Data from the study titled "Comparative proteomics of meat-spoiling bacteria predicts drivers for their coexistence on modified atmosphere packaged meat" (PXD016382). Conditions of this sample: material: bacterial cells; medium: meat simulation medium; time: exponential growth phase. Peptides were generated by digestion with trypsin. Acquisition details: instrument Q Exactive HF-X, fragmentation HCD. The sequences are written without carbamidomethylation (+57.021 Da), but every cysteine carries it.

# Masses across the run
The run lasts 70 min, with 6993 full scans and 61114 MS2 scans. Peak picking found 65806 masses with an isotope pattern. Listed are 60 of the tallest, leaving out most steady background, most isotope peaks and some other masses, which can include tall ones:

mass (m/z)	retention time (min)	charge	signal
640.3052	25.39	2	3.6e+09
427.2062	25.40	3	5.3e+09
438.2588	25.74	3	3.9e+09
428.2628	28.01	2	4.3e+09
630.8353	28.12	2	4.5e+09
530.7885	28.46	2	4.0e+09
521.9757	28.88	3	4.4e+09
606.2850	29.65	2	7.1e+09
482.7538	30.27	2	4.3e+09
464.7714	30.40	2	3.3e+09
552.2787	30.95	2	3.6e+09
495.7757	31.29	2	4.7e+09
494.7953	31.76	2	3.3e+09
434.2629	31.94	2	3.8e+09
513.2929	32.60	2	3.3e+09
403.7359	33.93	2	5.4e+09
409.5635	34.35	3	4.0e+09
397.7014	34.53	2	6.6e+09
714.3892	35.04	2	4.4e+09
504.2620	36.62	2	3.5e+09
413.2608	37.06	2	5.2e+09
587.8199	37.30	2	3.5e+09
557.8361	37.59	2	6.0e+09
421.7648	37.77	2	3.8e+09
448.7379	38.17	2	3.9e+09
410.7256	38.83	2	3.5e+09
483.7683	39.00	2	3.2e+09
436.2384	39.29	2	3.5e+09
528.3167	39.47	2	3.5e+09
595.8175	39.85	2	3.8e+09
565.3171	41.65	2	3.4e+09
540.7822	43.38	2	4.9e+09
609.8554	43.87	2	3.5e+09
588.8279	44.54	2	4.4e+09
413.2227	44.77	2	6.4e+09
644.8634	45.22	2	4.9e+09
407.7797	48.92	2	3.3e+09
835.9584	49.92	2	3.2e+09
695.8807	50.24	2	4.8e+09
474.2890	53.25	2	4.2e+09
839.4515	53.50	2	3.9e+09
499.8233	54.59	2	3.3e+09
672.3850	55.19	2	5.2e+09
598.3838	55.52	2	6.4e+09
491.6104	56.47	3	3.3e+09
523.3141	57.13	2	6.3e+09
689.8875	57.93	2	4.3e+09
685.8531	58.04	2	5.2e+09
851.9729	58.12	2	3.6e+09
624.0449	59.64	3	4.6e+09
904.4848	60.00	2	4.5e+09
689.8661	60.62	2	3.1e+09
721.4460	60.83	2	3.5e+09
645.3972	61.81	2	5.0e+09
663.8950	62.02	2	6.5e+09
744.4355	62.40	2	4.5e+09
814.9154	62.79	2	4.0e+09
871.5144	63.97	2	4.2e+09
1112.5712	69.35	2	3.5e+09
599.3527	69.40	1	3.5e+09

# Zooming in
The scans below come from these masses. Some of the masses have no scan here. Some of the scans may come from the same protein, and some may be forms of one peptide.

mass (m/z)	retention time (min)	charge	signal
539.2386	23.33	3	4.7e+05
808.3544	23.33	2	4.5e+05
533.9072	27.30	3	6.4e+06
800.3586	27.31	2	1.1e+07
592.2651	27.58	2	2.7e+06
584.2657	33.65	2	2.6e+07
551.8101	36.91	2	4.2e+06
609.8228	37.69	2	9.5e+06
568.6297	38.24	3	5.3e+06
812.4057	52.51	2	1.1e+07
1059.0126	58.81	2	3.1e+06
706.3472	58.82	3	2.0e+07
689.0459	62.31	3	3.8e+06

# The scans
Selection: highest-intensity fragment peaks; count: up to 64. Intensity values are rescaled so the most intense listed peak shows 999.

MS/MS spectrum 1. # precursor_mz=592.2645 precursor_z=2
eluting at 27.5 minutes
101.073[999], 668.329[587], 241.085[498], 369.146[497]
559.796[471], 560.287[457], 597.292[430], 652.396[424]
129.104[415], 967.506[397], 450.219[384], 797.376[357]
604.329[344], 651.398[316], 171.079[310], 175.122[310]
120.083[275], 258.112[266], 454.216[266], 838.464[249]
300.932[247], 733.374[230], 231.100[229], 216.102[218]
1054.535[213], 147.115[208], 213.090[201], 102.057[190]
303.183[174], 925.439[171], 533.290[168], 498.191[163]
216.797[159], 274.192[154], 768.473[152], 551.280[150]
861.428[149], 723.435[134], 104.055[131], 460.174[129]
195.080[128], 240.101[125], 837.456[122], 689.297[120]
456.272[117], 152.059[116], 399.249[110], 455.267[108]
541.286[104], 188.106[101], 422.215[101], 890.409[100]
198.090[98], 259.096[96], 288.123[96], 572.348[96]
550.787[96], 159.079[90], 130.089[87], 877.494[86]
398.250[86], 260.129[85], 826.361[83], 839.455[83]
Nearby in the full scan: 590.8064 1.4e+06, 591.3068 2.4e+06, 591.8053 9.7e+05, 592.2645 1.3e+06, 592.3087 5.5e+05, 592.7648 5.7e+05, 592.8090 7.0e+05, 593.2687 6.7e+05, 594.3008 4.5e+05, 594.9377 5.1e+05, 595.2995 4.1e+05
Fragment annotation: 175.122 [y1 +R]; 303.183 [y2 +Q]; 450.219 [y3 +M(ox)]; 597.292 [y4 +F]; 668.329 [y5 +A]; 797.376 [y6 +E]; 925.439 [y7 +Q]; 259.096 [b2 +EE]; 533.290 [y4-CH4SO]; 604.329 [y5-CH4SO]; 733.374 [y6-CH4SO]; 861.428 [y7-CH4SO]; 454.216 [y7-H2O 2+]; 241.085 [b2-H2O]; 369.146 [b3-H2O]; 498.191 [b4-H2O]; 102.057 [a1]; 231.100 [a2]; 101.073 [imm. Q]; 104.055 [imm. M]; 120.083 [imm. F]
Best candidate: EEQEAFM(ox)QR, 99%
Protein: DnaD domain protein (MX635_07460, A0AAW8RA45)

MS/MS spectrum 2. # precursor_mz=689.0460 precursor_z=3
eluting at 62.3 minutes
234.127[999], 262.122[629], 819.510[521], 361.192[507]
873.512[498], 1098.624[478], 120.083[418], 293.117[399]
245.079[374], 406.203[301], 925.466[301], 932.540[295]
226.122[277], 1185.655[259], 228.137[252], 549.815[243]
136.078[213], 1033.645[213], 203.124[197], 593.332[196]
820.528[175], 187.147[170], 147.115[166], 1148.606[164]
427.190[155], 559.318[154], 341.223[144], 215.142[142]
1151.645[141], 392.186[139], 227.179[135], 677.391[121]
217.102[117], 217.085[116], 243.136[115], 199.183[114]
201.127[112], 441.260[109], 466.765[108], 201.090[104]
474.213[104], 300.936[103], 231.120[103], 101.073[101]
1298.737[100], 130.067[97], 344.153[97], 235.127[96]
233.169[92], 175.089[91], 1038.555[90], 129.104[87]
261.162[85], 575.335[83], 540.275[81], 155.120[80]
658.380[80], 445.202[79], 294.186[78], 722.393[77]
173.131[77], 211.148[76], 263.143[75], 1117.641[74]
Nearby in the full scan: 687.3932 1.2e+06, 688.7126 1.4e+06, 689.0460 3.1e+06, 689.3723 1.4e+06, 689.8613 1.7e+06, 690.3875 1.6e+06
Fragment annotation: 147.115 [y1 +K]; 294.186 [y2 +F]; 441.260 [y3 +F]; 677.391 [y5 +HV]; 873.512 [y7 +PV]; 1098.624 [y9 +PQ]; 549.815 [y9 2+]; 1185.655 [y10 +S]; 593.332 [y10 2+]; 1298.737 [y11 +L]; 262.122 [b2 +NF]; 361.192 [b3 +V]; 129.104 [y1-H2O]; 234.127 [a2]; 392.186 [VYE internal]; 406.203 [YEL internal]; 658.380 [PQPVHV internal]; 101.073 [imm. Q]; 120.083 [imm. F]; 136.078 [imm. Y]
Best candidate: NFVYELLSPQPVHVFFK with an M+1 precursor, 99%
Protein: DnaD domain protein (MX635_07460, A0AAW8RA45)

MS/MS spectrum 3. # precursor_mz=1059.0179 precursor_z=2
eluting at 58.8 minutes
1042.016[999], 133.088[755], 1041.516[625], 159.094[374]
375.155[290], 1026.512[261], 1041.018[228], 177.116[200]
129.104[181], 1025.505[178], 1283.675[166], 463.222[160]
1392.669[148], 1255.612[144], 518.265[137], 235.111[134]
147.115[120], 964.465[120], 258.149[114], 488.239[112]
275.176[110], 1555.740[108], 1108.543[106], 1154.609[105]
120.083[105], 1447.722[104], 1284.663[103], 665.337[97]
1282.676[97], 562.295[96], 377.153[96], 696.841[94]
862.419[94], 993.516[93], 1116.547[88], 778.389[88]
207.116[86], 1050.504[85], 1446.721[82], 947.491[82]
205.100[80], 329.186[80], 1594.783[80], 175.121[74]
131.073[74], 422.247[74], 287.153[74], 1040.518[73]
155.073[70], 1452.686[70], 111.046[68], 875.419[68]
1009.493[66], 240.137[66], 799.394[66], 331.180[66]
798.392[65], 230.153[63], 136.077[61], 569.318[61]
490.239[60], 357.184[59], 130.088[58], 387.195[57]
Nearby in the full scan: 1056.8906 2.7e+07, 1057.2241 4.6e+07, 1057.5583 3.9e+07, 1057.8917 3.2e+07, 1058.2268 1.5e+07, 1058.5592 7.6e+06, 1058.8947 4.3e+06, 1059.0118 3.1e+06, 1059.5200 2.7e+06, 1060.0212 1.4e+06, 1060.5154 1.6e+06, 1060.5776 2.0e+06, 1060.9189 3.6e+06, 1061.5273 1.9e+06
Fragment annotation: 147.115 [y1 +K]; 518.265 [y4 +NQE]; 665.337 [y5 +F]; 993.516 [y8 +SQL]; 1108.543 [y9 +D]; 1255.612 [y10 +F]; 1392.669 [y11 +H]; 696.841 [y11 2+]; 1555.740 [y12 +Y]; 235.111 [b2 +SF]; 463.222 [b4 +LD]; 562.295 [b5 +V]; 862.419 [b7 +YH]; 1009.493 [b8 +F]; 129.104 [y1-H2O]; 130.088 [y1-NH3]; 258.149 [y2-H2O]; 387.195 [y3-NH3]; 207.116 [a2]; 1050.504 [precursor-NH3 2+]; 329.186 [SQL internal]; 120.083 [imm. F]; 136.077 [imm. Y]
Best candidate: SFLDVYHFDSQLFNQEK, 99%
Protein: DnaD domain protein (MX635_07460, A0AAW8RA45)

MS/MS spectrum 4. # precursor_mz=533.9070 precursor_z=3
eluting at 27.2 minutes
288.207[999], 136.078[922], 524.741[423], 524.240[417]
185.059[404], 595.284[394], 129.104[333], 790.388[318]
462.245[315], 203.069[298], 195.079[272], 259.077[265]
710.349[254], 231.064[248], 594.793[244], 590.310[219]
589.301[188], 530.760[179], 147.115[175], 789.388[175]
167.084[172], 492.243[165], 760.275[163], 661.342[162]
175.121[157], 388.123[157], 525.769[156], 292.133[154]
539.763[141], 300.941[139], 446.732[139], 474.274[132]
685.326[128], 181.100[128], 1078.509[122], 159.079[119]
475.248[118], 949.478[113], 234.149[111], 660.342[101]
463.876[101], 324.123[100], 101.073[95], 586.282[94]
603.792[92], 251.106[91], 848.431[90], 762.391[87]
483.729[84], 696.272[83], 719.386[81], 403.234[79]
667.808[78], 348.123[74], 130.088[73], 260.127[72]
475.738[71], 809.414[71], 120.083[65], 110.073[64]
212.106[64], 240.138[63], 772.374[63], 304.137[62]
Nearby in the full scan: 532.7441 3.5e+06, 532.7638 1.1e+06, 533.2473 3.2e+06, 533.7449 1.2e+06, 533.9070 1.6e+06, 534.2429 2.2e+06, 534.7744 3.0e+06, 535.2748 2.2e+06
Fragment annotation: 147.115 [y1 +K]; 234.149 [y2 +S]; 462.245 [y4 +PM]; 719.386 [y6 +EK]; 848.431 [y7 +E]; 949.478 [y8 +T]; 475.248 [y8 2+]; 1078.509 [y9 +E]; 539.763 [y9 2+]; 603.792 [y10 2+ +Q]; 685.326 [y11 2+ +Y]; 231.064 [b2 +DD]; 129.104 [y1-H2O]; 130.088 [y1-NH3]; 530.760 [y9-H2O 2+]; 594.793 [y10-H2O 2+]; 595.284 [y10-NH3 2+]; 203.069 [a2]; 101.073 [imm. Q]; 136.078 [imm. Y]
Best candidate: DDYQETEEKPMSK, 99%
Protein: DnaD domain protein (MX635_07460, A0AAW8RA45)
Probably mixed in: QM(ox)EADADIR (2+), giving 175.121 [y1]; 288.207 [y2]; 403.234 [y3]; 474.274 [y4]; 589.301 [y5]; 660.342 [y6]; 789.388 [y7]

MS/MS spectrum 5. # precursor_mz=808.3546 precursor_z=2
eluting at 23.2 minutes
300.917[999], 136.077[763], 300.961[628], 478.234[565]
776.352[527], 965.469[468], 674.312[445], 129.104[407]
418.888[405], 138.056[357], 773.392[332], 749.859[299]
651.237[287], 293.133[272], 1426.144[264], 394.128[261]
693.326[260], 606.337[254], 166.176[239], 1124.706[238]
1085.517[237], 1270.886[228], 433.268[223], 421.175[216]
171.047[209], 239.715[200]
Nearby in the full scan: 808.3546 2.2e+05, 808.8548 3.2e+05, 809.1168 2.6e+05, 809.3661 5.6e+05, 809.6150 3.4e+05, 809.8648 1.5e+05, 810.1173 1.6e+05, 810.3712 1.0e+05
Relative to scan 4, the neutral mass is about 16.00 Da heavier. Shifted by that mass, divided by the ion's charge: that scan's y4 to 478.234, y8 to 965.469, y11 2+ to 693.326.
Fragment annotation: 478.234 [y4]; 606.337 [y5 +K]; 965.469 [y8 +TEE]; 693.326 [y11 2+ +YQE]; 394.128 [b3 +DDY]; 651.237 [b5 +QE]; 129.104 [y1-H2O]; 776.352 [precursor-CH4SO 2+]; 421.175 [YQE internal]; 136.077 [imm. Y]
Best candidate: DDYQETEEKPM(ox)SK, 90%
Protein: DnaD domain protein (MX635_07460, A0AAW8RA45)

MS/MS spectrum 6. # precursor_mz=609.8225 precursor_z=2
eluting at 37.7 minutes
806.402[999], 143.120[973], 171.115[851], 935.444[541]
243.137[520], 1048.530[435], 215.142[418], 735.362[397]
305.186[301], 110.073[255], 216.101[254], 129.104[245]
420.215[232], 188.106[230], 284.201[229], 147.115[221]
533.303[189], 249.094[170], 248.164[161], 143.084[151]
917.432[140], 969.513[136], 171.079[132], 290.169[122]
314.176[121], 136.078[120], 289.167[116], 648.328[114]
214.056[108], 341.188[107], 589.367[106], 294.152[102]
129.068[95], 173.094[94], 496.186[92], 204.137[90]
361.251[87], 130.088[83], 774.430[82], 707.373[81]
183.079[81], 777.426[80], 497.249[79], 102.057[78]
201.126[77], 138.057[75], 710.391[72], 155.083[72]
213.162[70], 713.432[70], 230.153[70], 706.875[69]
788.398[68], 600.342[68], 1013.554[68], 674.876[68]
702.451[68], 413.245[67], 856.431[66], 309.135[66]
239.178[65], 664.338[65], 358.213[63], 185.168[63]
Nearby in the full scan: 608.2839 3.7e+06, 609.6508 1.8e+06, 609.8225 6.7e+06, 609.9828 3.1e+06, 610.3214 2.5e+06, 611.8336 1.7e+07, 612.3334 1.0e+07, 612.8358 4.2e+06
Fragment annotation: 147.115 [y1 +K]; 204.137 [y2 +G]; 305.186 [y3 +T]; 420.215 [y4 +D]; 533.303 [y5 +I]; 648.328 [y6 +D]; 735.362 [y7 +S]; 806.402 [y8 +A]; 935.444 [y9 +E]; 1048.530 [y10 +L]; 171.115 [b2 +AV]; 284.201 [b3 +L]; 413.245 [b4 +E]; 129.104 [y1-H2O]; 130.088 [y1-NH3]; 917.432 [y9-H2O]; 143.120 [a2]; 185.168 [VL-CO internal]; 213.162 [VL internal]; 215.142 [LE-CO internal]; 243.137 [LE internal]; 314.176 [LEA internal]; 102.057 [imm. E]
Best candidate: AVLEASDIDTGK, 99%
Protein: DnaD domain protein (MX635_07460, A0AAW8RA45)

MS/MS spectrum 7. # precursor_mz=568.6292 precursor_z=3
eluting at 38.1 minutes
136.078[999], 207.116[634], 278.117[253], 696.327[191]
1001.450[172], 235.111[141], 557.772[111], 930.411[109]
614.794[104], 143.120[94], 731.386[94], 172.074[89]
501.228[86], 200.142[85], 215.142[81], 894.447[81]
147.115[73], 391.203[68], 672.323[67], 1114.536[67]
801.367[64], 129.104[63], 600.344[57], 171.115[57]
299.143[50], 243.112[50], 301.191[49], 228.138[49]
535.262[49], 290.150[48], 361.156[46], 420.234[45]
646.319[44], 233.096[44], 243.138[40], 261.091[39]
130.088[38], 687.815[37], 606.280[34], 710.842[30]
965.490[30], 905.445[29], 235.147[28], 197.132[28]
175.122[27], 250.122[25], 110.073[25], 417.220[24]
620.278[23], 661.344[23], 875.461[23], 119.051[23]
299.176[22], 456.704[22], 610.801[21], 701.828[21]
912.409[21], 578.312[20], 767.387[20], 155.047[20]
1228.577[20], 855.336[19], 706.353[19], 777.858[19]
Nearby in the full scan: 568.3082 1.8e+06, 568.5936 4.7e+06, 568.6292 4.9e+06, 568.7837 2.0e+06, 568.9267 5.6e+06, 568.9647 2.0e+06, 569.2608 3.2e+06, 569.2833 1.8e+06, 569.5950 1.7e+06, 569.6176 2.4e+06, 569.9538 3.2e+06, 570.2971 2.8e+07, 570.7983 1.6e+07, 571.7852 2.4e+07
Fragment annotation: 175.122 [y1 +R]; 290.150 [y2 +D]; 905.445 [y8]; 610.801 [y11 2+ +SDI]; 646.319 [y12 2+ +A]; 710.842 [y13 2+ +E]; 767.387 [y14 2+ +L]; 171.115 [b2 +AV]; 143.120 [a2]
Best candidate: AVLEASDIDTGKVDDR, 90%
Protein: DnaD domain protein (MX635_07460, A0AAW8RA45)
Probably mixed in: GNAYMAIDGPK (2+), giving 147.115 [y1]; 172.074 [b2]; 243.112 [b3]; 301.191 [y3]; 600.344 [y6]; 731.386 [y7]; 894.447 [y8]; 965.490 [y9]

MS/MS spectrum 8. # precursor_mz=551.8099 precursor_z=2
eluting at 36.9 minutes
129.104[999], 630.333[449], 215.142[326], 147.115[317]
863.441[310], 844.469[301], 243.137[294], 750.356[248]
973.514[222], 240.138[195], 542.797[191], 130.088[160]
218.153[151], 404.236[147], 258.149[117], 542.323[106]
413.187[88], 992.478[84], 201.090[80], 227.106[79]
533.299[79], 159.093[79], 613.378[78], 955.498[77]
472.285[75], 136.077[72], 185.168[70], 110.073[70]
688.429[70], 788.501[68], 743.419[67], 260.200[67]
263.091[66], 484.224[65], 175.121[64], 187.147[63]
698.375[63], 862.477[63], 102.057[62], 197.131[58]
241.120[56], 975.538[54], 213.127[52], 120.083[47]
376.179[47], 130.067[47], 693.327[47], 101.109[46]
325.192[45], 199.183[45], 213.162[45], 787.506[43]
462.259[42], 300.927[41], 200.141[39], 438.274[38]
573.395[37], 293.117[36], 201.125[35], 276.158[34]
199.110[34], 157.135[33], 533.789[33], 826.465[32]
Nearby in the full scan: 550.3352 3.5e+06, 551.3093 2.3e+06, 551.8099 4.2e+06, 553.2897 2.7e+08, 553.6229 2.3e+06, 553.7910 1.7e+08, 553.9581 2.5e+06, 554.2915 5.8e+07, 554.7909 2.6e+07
Fragment annotation: 147.115 [y1 +K]; 218.153 [y2 +A]; 404.236 [y3 +W]; 630.333 [y5 +PE]; 743.419 [y6 +L]; 844.469 [y7 +T]; 973.514 [y8 +E]; 258.149 [b2 +KE]; 472.285 [b4 +TL]; 698.375 [b6 +PE]; 955.498 [b8 +WA]; 129.104 [y1-H2O]; 130.088 [y1-NH3]; 200.141 [y2-H2O]; 201.125 [y2-NH3]; 826.465 [y7-H2O]; 240.138 [b2-H2O]; 241.120 [b2-NH3]; 101.109 [a1]; 542.797 [precursor-NH3 2+]; 413.187 [PEW internal]; 484.224 [PEWA internal]; 102.057 [imm. E]; 159.093 [imm. W]
Best candidate: KETLPEWAK with an M+1 precursor, 99%
Protein: DnaD domain protein (MX635_07460, A0AAW8RA45)

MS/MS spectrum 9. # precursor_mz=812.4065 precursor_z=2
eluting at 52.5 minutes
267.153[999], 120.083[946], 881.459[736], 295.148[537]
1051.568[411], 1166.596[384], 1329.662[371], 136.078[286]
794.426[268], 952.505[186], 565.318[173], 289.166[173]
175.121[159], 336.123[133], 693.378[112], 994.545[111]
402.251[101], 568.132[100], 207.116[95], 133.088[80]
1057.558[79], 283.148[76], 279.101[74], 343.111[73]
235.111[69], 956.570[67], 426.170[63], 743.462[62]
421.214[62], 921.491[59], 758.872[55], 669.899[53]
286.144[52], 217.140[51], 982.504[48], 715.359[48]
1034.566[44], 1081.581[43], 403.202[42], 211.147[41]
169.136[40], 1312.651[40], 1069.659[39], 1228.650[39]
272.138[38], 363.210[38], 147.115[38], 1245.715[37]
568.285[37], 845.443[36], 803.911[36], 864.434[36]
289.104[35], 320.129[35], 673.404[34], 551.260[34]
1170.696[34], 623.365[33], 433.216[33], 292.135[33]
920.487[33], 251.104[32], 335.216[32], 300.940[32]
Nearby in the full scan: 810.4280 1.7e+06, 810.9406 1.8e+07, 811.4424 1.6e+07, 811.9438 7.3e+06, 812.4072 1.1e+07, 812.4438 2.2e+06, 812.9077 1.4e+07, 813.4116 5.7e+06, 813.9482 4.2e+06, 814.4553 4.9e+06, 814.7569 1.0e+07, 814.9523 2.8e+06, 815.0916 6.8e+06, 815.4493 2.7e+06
Fragment annotation: 175.121 [y1 +R]; 289.166 [y2 +N]; 402.251 [y3 +I]; 565.318 [y4 +Y]; 693.378 [y5 +Q]; 794.426 [y6 +T]; 881.459 [y7 +S]; 994.545 [y8 +L]; 1051.568 [y9 +G]; 1166.596 [y10 +D]; 1329.662 [y11 +Y]; 295.148 [b2 +FF]; 272.138 [y2-NH3]; 864.434 [y7-NH3]; 267.153 [a2]; 251.104 [YD-CO internal]; 279.101 [YD internal]; 286.144 [DGL internal]; 292.135 [QY internal]; 336.123 [YDG internal]; 426.170 [FYD internal]; 120.083 [imm. F]; 136.078 [imm. Y]
Best candidate: FFYDGLSTQYINR, 99%
Protein: DnaD domain protein (MX635_07460, A0AAW8RA45)

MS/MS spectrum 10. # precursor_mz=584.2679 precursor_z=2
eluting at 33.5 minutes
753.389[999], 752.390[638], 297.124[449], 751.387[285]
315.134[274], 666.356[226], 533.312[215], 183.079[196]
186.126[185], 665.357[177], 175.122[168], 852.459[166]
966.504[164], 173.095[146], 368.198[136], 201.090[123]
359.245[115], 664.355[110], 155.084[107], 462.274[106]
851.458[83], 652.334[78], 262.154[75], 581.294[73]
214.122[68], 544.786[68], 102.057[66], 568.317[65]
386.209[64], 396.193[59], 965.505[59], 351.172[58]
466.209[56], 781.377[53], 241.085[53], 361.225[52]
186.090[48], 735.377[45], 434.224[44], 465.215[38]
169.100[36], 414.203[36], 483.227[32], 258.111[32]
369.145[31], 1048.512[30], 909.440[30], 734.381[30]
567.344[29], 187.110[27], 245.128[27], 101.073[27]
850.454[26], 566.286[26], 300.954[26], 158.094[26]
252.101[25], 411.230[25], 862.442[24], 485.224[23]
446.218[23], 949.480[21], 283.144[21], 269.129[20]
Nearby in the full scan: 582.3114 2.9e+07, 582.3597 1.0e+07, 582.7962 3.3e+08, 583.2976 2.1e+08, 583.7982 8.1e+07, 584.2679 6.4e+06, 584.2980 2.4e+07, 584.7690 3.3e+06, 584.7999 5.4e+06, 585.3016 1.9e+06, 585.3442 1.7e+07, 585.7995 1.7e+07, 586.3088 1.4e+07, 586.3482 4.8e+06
Against scan 1, this peptide measures about 15.99 Da lighter. Recurring here: scan 1's y1. Moved by the same mass: scan 1's y3 to 434.224, y4 to 581.294, y5 to 652.334, y6 to 781.377, y7 to 909.440.
Fragment annotation: 175.122 [y1 +R]; 434.224 [y3 +MQ]; 581.294 [y4 +F]; 652.334 [y5 +A]; 781.377 [y6 +E]; 909.440 [y7 +Q]; 158.094 [y1-NH3]; 446.218 [y7-H2O 2+]; 241.085 [b2-H2O]; 369.145 [b3-H2O]; 102.057 [a1]; 101.073 [imm. Q]
Best candidate: EEQEAFMQR, 90%
Protein: DnaD domain protein (MX635_07460, A0AAW8RA45)

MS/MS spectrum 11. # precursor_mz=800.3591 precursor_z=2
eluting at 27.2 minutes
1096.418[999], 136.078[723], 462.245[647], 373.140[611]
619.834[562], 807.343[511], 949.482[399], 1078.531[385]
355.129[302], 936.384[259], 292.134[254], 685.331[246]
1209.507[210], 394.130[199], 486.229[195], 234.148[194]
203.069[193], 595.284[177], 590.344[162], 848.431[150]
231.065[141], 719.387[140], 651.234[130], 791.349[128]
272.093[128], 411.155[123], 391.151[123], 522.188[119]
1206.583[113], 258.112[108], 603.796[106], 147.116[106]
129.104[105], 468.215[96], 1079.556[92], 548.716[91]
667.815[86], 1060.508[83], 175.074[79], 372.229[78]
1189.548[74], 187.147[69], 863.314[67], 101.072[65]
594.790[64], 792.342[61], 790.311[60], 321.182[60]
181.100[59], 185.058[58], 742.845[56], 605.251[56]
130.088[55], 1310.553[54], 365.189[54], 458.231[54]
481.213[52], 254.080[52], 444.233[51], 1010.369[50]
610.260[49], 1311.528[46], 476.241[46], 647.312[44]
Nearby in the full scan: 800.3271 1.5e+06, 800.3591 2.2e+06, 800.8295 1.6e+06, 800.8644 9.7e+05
Same neutral mass as scan 4, at another charge and at about the same time. Shared peaks include scan 4's y2, y4, y6, y7, y8, y9, y10 2+ and y11 2+.
Fragment annotation: 147.116 [y1 +K]; 234.148 [y2 +S]; 365.189 [y3 +M]; 462.245 [y4 +P]; 590.344 [y5 +K]; 719.387 [y6 +E]; 848.431 [y7 +E]; 949.482 [y8 +T]; 1078.531 [y9 +E]; 1206.583 [y10 +Q]; 603.796 [y10 2+]; 685.331 [y11 2+ +Y]; 742.845 [y12 2+ +D]; 231.065 [b2 +DD]; 394.130 [b3 +Y]; 522.188 [b4 +Q]; 651.234 [b5 +E]; 1010.369 [b8 +TEE]; 129.104 [y1-H2O]; 130.088 [y1-NH3]; 444.233 [y4-H2O]; 1060.508 [y9-H2O]; 1189.548 [y10-NH3]; 594.790 [y10-H2O 2+]; 595.284 [y10-NH3 2+]; 863.314 [b7-H2O]; 203.069 [a2]; 791.349 [precursor-H2O 2+]; 258.112 [QE internal]; 292.134 [YQ internal]; 101.072 [imm. Q]; 136.078 [imm. Y]
Best candidate: DDYQETEEKPMSK, 99%
Protein: DnaD domain protein (MX635_07460, A0AAW8RA45)

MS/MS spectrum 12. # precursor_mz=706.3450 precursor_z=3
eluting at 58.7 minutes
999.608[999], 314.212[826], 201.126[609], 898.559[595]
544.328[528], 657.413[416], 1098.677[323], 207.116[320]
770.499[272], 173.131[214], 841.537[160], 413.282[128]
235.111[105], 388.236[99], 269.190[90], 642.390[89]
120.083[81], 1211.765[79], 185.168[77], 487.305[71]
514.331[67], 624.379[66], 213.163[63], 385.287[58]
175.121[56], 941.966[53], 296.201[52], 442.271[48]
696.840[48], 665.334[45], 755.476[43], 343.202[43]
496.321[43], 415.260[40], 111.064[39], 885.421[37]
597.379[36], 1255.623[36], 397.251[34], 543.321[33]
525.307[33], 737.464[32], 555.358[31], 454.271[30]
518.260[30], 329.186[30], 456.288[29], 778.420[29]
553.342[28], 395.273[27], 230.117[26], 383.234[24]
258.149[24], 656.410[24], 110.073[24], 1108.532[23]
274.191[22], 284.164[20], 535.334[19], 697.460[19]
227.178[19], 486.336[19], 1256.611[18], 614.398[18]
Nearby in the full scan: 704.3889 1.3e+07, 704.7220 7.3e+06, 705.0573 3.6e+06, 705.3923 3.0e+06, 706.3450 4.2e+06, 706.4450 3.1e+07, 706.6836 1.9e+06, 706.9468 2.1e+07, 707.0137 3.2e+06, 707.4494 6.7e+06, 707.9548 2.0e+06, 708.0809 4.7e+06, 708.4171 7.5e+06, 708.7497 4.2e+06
The same neutral mass as scan 3, in a different charge state and at about the same time. Recurring here: that scan's b2, y4, y5, y9, y10 and y11 2+.
Fragment annotation: 518.260 [y4]; 665.334 [y5 +F]; 778.420 [y6 +L]; 1108.532 [y9 +DSQ]; 1255.623 [y10 +F]; 696.840 [y11 2+ +H]; 885.421 [y14 2+ +DVY]; 941.966 [y15 2+ +L]; 235.111 [b2 +SF]; 258.149 [y2-H2O]; 207.116 [a2]; 110.073 [imm. H]; 120.083 [imm. F]
Best candidate: SFLDVYHFDSQLFNQEK, 90%
Protein: DnaD domain protein (MX635_07460, A0AAW8RA45)

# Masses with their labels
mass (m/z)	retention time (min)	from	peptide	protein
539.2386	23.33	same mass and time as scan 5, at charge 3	DDYQETEEKPM(ox)SK	DnaD domain protein (A0AAW8RA45)
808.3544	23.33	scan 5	DDYQETEEKPM(ox)SK	DnaD domain protein (A0AAW8RA45)
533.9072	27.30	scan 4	DDYQETEEKPMSK	DnaD domain protein (A0AAW8RA45)
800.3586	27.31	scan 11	DDYQETEEKPMSK	DnaD domain protein (A0AAW8RA45)
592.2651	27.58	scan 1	EEQEAFM(ox)QR	DnaD domain protein (A0AAW8RA45)
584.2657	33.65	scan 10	EEQEAFMQR	DnaD domain protein (A0AAW8RA45)
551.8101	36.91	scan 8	KETLPEWAK with an M+1 precursor	DnaD domain protein (A0AAW8RA45)
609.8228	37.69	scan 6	AVLEASDIDTGK	DnaD domain protein (A0AAW8RA45)
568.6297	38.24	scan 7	AVLEASDIDTGKVDDR	DnaD domain protein (A0AAW8RA45)
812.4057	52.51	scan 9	FFYDGLSTQYINR	DnaD domain protein (A0AAW8RA45)
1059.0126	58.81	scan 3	SFLDVYHFDSQLFNQEK	DnaD domain protein (A0AAW8RA45)
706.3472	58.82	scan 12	SFLDVYHFDSQLFNQEK	DnaD domain protein (A0AAW8RA45)
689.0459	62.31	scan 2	NFVYELLSPQPVHVFFK with an M+1 precursor	DnaD domain protein (A0AAW8RA45)

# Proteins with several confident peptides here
- Scans 1, 2, 3, 4, 5, 6, 7, 8, 9, 10, 11 and 12: 8 peptides of DnaD domain protein (MX635_07460, A0AAW8RA45). These scans cover residues 103-119, 159-175, 204-216, 244-259 and 440-470 of its 478 residues.